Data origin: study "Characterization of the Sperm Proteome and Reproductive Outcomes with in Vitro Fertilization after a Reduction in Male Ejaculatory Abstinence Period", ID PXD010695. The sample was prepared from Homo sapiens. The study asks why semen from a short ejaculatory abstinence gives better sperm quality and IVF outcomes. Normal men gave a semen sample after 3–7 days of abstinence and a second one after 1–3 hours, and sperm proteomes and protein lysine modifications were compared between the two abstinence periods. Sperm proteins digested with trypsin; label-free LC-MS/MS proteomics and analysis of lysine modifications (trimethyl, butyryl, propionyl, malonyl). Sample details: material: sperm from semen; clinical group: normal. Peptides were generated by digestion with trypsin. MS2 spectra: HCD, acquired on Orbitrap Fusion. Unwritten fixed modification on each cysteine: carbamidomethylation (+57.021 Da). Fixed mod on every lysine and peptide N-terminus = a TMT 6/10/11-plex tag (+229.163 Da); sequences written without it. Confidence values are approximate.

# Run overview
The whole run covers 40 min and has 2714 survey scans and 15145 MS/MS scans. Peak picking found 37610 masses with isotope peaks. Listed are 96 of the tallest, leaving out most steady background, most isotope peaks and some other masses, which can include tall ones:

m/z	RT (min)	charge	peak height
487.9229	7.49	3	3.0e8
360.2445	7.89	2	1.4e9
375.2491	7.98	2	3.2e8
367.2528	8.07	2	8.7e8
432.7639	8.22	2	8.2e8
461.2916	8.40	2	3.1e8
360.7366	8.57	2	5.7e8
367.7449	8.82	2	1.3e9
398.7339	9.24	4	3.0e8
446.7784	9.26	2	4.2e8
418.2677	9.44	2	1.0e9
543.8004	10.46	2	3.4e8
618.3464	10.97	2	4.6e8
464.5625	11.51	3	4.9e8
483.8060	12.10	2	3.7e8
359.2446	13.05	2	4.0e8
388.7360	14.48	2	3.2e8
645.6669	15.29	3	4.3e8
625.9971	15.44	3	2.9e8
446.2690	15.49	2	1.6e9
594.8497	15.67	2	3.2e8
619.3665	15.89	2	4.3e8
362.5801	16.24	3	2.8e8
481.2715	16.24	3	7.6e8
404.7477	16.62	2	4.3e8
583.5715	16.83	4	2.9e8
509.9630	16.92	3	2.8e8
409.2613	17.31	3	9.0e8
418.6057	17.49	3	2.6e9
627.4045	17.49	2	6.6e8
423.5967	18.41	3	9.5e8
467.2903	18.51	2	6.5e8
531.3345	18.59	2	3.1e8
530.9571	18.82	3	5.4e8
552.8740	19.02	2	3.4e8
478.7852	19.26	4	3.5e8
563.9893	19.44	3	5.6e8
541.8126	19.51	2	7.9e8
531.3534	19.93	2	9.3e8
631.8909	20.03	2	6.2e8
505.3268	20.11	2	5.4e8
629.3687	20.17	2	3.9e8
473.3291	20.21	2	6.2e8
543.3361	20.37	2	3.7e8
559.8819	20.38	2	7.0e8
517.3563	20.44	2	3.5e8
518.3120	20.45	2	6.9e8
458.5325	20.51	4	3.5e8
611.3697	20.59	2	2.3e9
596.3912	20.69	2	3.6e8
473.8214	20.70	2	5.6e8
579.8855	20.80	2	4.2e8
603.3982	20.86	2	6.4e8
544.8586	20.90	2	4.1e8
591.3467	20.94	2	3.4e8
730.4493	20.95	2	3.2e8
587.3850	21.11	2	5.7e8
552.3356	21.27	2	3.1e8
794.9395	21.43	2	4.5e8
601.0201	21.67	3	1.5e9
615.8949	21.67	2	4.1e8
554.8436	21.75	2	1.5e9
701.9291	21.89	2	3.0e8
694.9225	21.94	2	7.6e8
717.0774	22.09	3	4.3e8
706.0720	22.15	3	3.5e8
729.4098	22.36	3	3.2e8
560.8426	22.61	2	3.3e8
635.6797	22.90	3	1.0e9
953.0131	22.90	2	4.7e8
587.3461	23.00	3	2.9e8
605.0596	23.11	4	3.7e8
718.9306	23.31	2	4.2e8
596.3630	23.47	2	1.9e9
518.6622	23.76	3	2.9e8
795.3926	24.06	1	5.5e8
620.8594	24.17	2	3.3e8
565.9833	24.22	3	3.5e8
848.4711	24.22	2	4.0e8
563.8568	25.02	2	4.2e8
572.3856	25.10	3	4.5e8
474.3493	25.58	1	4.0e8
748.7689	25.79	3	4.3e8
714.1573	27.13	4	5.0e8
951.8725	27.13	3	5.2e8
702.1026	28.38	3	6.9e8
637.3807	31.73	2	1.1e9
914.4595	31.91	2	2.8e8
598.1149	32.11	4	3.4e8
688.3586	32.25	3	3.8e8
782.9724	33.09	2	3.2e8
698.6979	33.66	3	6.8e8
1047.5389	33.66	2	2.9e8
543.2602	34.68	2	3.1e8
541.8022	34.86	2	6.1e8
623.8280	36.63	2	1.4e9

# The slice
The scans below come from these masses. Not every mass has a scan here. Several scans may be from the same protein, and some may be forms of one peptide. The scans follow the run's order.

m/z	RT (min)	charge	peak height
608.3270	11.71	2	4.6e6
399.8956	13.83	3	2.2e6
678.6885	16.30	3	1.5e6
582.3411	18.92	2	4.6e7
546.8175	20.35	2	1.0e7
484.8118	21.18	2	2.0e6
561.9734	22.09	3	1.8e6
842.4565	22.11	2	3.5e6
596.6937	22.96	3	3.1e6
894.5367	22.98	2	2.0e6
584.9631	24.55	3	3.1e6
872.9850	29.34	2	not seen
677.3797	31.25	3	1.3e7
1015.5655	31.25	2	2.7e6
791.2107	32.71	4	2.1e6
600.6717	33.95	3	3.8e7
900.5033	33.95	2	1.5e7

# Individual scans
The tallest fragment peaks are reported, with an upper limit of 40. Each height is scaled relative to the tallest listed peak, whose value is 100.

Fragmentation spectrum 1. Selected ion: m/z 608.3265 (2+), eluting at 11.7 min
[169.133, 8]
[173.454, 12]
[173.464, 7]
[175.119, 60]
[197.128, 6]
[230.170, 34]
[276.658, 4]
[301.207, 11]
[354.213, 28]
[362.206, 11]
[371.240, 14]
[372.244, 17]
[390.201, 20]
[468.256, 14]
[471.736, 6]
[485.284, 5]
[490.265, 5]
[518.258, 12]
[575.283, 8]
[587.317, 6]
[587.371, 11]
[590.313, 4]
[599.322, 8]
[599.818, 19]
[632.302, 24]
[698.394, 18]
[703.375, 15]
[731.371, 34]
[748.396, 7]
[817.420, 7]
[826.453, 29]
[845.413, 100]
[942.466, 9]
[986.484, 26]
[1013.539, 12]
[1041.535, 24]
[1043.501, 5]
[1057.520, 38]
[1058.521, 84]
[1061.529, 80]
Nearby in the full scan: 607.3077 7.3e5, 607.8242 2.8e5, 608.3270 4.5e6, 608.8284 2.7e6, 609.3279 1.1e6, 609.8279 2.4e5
Interpreted peaks: y1 +R at 175.119, y3 +PV at 371.240, y4 +N at 485.284, y7 +GGV at 698.394, y8 +Q at 826.453, b1 +C at 390.201, b2 +Q at 518.258, b3 +G at 575.283, b4 +G at 632.302, b5 +V at 731.371, b6 +N at 845.413, b7 +P at 942.466, b8 +V at 1041.535, y3-NH3 at 354.213, y4-NH3 at 468.256, a1 at 362.206, a2 at 490.265, a5 at 703.375, a6 at 817.420, a8 at 1013.539, precursor-H2O^2+ at 599.322, precursor-NH3^2+ at 599.818, internal-PV-CO at 169.133, internal-PV at 197.128, intact tag at 230.170
Sequences that fit:
#1 CQGGVNPVR: 99%
Protein: Sortilin (SORT1, Q99523)

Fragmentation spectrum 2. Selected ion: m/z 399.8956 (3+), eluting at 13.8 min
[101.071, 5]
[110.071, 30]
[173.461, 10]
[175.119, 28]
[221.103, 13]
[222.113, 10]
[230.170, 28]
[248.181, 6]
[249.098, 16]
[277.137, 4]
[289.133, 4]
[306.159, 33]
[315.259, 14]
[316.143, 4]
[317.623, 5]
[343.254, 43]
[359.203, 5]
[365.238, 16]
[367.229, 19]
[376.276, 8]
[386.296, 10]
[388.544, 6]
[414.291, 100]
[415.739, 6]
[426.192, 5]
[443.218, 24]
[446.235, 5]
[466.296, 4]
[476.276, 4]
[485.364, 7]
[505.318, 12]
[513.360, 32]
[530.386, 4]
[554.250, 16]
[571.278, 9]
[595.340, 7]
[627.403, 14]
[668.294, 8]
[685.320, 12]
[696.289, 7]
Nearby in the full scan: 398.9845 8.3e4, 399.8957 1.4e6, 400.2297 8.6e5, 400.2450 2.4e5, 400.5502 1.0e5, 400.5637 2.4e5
Interpreted peaks: y1 +R at 175.119, y2 +M at 306.159, y3 +H at 443.218, y3^2+ at 222.113, y4 +Q at 571.278, y5 +N at 685.320, b1 +I at 343.254, b2 +A at 414.291, b3 +V at 513.360, b4 +N at 627.403, y2-NH3 at 289.133, y3-NH3 at 426.192, y4-NH3 at 554.250, y5-NH3 at 668.294, a1 at 315.259, a2 at 386.296, a3 at 485.364, immonium Q at 101.071, immonium H at 110.071, intact tag at 230.170
Sequences that fit:
#1 IAVNQHMR: 99%
Protein: UDP-glucose:glycoprotein glucosyltransferase 2 (UGGT2, Q9NYU1)

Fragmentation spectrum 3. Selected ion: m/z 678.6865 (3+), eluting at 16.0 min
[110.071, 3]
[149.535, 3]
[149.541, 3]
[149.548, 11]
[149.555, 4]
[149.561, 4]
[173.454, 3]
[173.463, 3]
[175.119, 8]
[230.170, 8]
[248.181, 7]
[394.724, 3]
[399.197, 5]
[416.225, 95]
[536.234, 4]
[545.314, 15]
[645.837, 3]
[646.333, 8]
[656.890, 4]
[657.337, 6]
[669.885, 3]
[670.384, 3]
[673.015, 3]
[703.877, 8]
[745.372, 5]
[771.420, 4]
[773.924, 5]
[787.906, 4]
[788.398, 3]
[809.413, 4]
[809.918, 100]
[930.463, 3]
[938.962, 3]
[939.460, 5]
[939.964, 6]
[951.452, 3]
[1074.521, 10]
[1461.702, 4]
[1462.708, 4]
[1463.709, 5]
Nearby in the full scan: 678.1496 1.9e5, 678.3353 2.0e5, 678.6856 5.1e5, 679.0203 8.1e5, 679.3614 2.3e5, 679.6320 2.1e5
Interpreted peaks: y1 +R at 175.119, y4 +PGS at 416.225, y9 at 951.452, y14^2+ at 745.372, b3 +SLD at 545.314, b5^2+ +SR at 394.724, b11^2+ at 703.877, b13^2+ +PD at 809.918, b16^2+ +PGS at 930.463, y4-NH3 at 399.197, b5-NH3 at 771.420, precursor-NH3^3+ at 673.015, internal-PPEPD at 536.234, intact tag at 230.170
Sequences that fit:
#1 SLDSRPPTPPEPDPGSR: 90%
Protein: Cytosolic 5'-nucleotidase 1B (NT5C1B, Q96P26)

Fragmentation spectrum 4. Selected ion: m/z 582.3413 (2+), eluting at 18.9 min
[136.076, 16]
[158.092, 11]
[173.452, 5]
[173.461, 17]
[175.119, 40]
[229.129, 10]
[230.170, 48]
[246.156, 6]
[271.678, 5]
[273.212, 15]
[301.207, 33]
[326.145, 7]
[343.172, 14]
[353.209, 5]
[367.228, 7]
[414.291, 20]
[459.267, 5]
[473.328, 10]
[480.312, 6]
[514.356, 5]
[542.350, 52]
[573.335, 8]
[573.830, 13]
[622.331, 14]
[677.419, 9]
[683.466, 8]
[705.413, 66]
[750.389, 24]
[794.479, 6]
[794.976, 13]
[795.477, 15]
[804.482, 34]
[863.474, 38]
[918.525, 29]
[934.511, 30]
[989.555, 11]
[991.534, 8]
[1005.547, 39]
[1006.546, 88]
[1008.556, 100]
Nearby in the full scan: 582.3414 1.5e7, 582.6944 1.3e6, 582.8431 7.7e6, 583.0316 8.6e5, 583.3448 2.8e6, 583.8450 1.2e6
Interpreted peaks: y1 +R at 175.119, y2 +A at 246.156, y4 +VN at 459.267, y5 +Y at 622.331, y6 +Q at 750.389, y7 +L at 863.474, b1 +A at 301.207, b2 +L at 414.291, b3 +Q at 542.350, b4 +Y at 705.413, b5 +V at 804.482, b6 +N at 918.525, b7 +A at 989.555, y1-NH3 at 158.092, y2-NH3 at 229.129, y3-NH3 at 343.172, a1 at 273.212, a3 at 514.356, a4 at 677.419, precursor-H2O^2+ at 573.335, precursor-NH3^2+ at 573.830, immonium Y at 136.076, intact tag at 230.170
Sequences that fit:
#1 ALQYVNAR: 99%
Protein: Cytosolic 5'-nucleotidase 1B (NT5C1B, Q96P26)

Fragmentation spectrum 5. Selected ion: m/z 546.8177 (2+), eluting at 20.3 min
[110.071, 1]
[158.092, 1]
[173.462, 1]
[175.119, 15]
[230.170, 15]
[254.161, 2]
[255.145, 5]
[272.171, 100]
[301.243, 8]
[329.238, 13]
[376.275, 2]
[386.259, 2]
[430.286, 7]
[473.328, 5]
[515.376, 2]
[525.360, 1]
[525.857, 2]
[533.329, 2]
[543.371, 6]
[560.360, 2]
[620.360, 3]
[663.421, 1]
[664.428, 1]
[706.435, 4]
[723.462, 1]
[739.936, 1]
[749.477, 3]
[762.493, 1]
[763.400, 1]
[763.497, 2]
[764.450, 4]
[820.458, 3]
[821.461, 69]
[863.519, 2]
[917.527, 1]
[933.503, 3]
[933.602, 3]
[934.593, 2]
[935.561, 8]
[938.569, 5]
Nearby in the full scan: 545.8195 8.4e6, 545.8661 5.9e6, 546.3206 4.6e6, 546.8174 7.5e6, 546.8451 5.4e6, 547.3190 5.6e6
Interpreted peaks: y1 +R at 175.119, y2 +P at 272.171, b1 +V at 329.238, b2 +T at 430.286, b3 +I at 543.371, b4 +Y at 706.435, b5 +D at 821.461, y1-NH3 at 158.092, y2-H2O at 254.161, y2-NH3 at 255.145, b3-H2O at 525.360, a1 at 301.243, a3 at 515.376, intact tag at 230.170
Sequences that fit:
#1 VTIYDPR: 98%
Protein: F-box/WD repeat-containing protein 9 (FBXW9, Q5XUX1)

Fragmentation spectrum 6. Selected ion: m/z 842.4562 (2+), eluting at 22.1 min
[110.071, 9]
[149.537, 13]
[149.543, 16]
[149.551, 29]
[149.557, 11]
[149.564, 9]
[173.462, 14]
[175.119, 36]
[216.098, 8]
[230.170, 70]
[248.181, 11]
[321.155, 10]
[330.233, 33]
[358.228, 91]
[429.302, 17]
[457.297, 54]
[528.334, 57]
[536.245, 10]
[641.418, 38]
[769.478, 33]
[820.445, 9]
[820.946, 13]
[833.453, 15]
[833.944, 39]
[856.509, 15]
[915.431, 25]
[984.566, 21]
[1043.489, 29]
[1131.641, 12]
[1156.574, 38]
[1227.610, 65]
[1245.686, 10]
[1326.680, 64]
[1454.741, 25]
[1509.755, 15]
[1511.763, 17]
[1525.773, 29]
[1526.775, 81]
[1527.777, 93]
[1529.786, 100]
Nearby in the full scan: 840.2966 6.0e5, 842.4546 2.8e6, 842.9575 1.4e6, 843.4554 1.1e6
Interpreted peaks: y1 +R at 175.119, y7 at 915.431, y8 +Q at 1043.489, y9 +L at 1156.574, y10 +A at 1227.610, y11 +V at 1326.680, b1 +Q at 358.228, b2 +V at 457.297, b3 +A at 528.334, b4 +L at 641.418, b5 +Q at 769.478, b6 +S at 856.509, b7 +Q at 984.566, b8 +F at 1131.641, b9 +N at 1245.686, y2-NH3 at 321.155, y4-NH3 at 536.245, a1 at 330.233, a2 at 429.302, precursor-H2O^2+ at 833.453, precursor-NH3^2+ at 833.944, internal-QS at 216.098, intact tag at 230.170
Sequences that fit:
#1 QVALQSQFNTYR: 99%
Protein: Coiled-coil domain-containing protein 40 (CCDC40, Q4G0X9)

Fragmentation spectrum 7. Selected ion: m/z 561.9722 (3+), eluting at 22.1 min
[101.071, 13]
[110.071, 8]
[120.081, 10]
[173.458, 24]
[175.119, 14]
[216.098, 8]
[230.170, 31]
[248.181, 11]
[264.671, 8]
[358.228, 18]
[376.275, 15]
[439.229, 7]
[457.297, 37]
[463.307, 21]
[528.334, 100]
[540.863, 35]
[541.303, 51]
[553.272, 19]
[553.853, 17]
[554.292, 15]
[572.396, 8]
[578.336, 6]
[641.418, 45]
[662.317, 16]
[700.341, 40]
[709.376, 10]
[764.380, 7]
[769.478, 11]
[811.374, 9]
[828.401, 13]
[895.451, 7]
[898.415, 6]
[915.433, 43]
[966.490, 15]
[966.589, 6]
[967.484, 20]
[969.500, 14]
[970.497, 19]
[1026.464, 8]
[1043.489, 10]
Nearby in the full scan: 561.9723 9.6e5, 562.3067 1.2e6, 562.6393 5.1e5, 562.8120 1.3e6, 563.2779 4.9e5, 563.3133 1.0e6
Same neutral mass as scan 6, in a different charge state and at about the same time. Recurring here: scan 6's b1, b2, b3, b4, b5, y1, y7 and y8.
Interpreted peaks: y1 +R at 175.119, y3 +TY at 439.229, y4 +N at 553.272, y5 +F at 700.341, y6 +Q at 828.401, y7 +S at 915.433, y8 +Q at 1043.489, b1 +Q at 358.228, b2 +V at 457.297, b3 +A at 528.334, b4 +L at 641.418, b5 +Q at 769.478, y6-NH3 at 811.374, y8-NH3 at 1026.464, internal-QS at 216.098, immonium Q at 101.071, immonium F at 120.081, intact tag at 230.170
Sequences that fit:
#1 QVALQSQFNTYR: 99%
Protein: Coiled-coil domain-containing protein 40 (CCDC40, Q4G0X9)

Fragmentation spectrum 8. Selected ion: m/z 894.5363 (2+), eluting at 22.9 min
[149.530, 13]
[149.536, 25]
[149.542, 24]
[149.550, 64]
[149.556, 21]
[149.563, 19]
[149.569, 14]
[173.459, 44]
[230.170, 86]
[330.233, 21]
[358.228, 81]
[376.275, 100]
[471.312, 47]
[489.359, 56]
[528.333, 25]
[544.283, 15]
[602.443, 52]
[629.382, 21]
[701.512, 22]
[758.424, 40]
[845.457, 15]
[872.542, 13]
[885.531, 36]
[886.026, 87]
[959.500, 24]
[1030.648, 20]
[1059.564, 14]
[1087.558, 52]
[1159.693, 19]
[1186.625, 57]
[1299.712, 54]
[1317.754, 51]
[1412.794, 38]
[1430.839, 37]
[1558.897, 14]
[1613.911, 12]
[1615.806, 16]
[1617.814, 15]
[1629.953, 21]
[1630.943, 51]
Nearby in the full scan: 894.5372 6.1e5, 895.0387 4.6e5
Interpreted peaks: y1 +K at 376.275, y2 +I at 489.359, y3 +L at 602.443, y4 +V at 701.512, y7 +SNQ at 1030.648, y8 +E at 1159.693, y10 +GT at 1317.754, y11 +L at 1430.839, b1 +Q at 358.228, b2 +L at 471.312, b3 +G at 528.333, b4 +T at 629.382, b5 +E at 758.424, b6 +S at 845.457, b7 +N at 959.500, b8 +Q at 1087.558, b9 +V at 1186.625, b10 +L at 1299.712, b11 +I at 1412.794, a1 at 330.233, a8 at 1059.564, precursor-H2O^2+ at 885.531, precursor-NH3^2+ at 886.026, intact tag at 230.170
Sequences that fit:
#1 QLGTESNQVLIK: 99%
Protein: F-box/WD repeat-containing protein 9 (FBXW9, Q5XUX1)

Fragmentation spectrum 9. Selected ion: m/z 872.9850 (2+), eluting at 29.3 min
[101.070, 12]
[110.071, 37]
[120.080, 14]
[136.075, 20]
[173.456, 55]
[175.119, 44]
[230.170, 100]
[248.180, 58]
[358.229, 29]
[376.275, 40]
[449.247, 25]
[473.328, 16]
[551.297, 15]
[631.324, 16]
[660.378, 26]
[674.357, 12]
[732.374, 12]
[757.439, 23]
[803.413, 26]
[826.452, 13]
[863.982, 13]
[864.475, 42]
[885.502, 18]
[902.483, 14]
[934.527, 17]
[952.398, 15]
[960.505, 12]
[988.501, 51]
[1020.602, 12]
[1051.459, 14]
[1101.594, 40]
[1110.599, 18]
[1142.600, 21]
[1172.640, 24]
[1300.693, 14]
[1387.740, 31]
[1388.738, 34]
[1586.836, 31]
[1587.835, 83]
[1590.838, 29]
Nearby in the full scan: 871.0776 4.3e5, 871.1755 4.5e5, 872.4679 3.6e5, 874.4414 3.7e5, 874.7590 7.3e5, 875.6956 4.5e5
Interpreted peaks: y1 +R at 175.119, y9 at 1101.594, y10 +A at 1172.640, y11 +Q at 1300.693, y12 +S at 1387.740, b1 +Q at 358.229, b5 at 757.439, b6 +Q at 885.502, b8 +QE at 1142.600, precursor-H2O^2+ at 863.982, precursor-NH3^2+ at 864.475, immonium Q at 101.070, intact tag at 230.170, y12 M+1 at 1388.738
Sequences that fit:
#1 QSQALQQELAMLR: 99%
Protein: Serine/threonine-protein kinase MRCK gamma (CDC42BPG, Q6DT37)

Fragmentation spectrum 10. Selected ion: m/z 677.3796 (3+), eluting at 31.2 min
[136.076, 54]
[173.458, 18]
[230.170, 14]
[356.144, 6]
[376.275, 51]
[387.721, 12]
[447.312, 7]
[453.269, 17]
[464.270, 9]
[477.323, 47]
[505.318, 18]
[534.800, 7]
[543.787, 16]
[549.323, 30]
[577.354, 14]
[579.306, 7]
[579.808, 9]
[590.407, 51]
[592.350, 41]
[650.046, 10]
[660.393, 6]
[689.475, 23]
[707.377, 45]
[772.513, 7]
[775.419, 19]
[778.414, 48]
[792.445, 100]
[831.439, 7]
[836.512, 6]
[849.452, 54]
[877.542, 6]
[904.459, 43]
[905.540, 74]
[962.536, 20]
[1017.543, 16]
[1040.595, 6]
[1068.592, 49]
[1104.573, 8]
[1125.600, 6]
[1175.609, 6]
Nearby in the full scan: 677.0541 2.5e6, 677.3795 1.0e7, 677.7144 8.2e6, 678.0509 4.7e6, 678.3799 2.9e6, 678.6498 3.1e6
Interpreted peaks: y1 +K at 376.275, y2 +E at 505.318, y3 +S at 592.350, y4 +D at 707.377, y5 +A at 778.414, y6 +A at 849.452, y7 +I at 962.536, y8 +Y at 1125.600, b2 +AY at 464.270, b3 +L at 577.354, b5 +TN at 792.445, b7 +LY at 1068.592, y6-H2O at 831.439, b4-H2O at 660.393, b5-NH3 at 775.419, a7 at 1040.595, immonium Y at 136.076, intact tag at 230.170
Sequences that fit:
#1 AYLTNLYIAADSEK: 99%
Protein: Cytosolic 5'-nucleotidase 1B (NT5C1B, Q96P26)

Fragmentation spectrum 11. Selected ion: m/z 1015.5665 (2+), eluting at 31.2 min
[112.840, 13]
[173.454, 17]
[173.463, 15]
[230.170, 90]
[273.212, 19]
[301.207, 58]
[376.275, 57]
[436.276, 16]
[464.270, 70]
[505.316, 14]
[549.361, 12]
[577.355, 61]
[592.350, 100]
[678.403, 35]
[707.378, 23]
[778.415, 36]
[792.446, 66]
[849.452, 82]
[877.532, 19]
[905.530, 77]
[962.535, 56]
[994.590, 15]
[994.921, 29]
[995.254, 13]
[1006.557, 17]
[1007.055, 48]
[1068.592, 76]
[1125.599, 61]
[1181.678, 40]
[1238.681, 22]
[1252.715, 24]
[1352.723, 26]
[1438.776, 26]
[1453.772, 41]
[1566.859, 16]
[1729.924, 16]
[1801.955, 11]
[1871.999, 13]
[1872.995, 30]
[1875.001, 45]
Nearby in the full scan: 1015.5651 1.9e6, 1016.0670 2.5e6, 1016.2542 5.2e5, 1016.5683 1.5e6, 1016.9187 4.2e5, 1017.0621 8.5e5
Same neutral mass as scan 10, at another charge and at about the same time. Recurring here: that scan's y1, y2, y3, y4, y5, y6, y7 and y8.
Interpreted peaks: y1 +K at 376.275, y2 +E at 505.316, y3 +S at 592.350, y4 +D at 707.378, y5 +A at 778.415, y6 +A at 849.452, y7 +I at 962.535, y8 +Y at 1125.599, y9 +L at 1238.681, y10 +N at 1352.723, y11 +T at 1453.772, y12 +L at 1566.859, y13 +Y at 1729.924, b1 +A at 301.207, b2 +Y at 464.270, b3 +L at 577.355, b4 +T at 678.403, b5 +N at 792.446, b6 +L at 905.530, b7 +Y at 1068.592, b8 +I at 1181.678, b9 +A at 1252.715, b11 +AD at 1438.776, a1 at 273.212, a2 at 436.276, a3 at 549.361, a6 at 877.532, precursor-H2O^2+ at 1006.557, precursor-NH3^2+ at 1007.055, intact tag at 230.170
Sequences that fit:
#1 AYLTNLYIAADSEK: 99%
Protein: Cytosolic 5'-nucleotidase 1B (NT5C1B, Q96P26)

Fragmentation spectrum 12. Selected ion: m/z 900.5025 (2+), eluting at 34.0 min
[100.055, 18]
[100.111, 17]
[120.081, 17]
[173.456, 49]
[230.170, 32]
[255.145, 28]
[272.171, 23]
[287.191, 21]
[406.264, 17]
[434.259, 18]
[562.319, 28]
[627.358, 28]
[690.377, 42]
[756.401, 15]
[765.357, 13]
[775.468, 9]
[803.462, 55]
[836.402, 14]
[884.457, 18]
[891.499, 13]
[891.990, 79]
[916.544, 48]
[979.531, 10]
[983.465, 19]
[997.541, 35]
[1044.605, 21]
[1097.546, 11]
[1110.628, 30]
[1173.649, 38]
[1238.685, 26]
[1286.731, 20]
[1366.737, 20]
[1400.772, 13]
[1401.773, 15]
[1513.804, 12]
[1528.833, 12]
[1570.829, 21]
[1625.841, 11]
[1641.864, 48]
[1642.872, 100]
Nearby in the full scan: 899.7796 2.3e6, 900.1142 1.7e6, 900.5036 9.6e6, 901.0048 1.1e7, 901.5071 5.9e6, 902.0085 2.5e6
Interpreted peaks: y2 +PR at 272.171, y5 +LNQ at 627.358, y6 +E at 756.401, y7 +Q at 884.457, y8 +L at 997.541, y9 +L at 1110.628, y10 +Q at 1238.685, y11 +Q at 1366.737, y12 +F at 1513.804, b1 +G at 287.191, b2 +F at 434.259, b3 +Q at 562.319, b4 +Q at 690.377, b5 +L at 803.462, b6 +L at 916.544, b7 +Q at 1044.605, b8 +E at 1173.649, b9 +L at 1286.731, b10 +N at 1400.772, b11 +Q at 1528.833, y2-NH3 at 255.145, y8-H2O at 979.531, a2 at 406.264, a5 at 775.468, precursor-H2O^2+ at 891.499, precursor-NH3^2+ at 891.990, immonium F at 120.081, intact tag at 230.170, b10 M+1 at 1401.773
Sequences that fit:
#1 GFQQLLQELNQPR: 99%
Protein: Plasma serine protease inhibitor (SERPINA5, P05154)

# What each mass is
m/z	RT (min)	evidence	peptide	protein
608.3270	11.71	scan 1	CQGGVNPVR	SORT1
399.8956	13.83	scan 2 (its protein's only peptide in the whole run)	IAVNQHMR	UGGT2 (rests on one peptide)
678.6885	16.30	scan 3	SLDSRPPTPPEPDPGSR	NT5C1B
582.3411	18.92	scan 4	ALQYVNAR	NT5C1B
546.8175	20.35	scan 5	VTIYDPR	FBXW9
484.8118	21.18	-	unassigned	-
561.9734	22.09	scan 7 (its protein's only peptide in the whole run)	QVALQSQFNTYR	CCDC40 (rests on one peptide)
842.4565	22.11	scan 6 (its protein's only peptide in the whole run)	QVALQSQFNTYR	CCDC40 (rests on one peptide)
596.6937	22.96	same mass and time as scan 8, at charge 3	QLGTESNQVLIK	FBXW9
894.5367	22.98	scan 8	QLGTESNQVLIK	FBXW9
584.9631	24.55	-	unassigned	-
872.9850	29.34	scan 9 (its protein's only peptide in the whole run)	QSQALQQELAMLR	CDC42BPG (rests on one peptide)
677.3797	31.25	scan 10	AYLTNLYIAADSEK	NT5C1B
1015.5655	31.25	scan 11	AYLTNLYIAADSEK	NT5C1B
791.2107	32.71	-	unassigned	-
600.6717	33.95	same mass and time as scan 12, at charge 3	GFQQLLQELNQPR	SERPINA5
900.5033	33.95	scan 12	GFQQLLQELNQPR	SERPINA5

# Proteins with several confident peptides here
- Scans 3, 4, 10 and 11: 3 peptides of Cytosolic 5'-nucleotidase 1B (NT5C1B, Q96P26). These scans cover residues 188-204, 358-365 and 421-434 of its 610 residues.
- Scans 5 and 8: 2 peptides of F-box/WD repeat-containing protein 9 (FBXW9, Q5XUX1). These scans cover residues 204-215 and 288-294 of its 458 residues.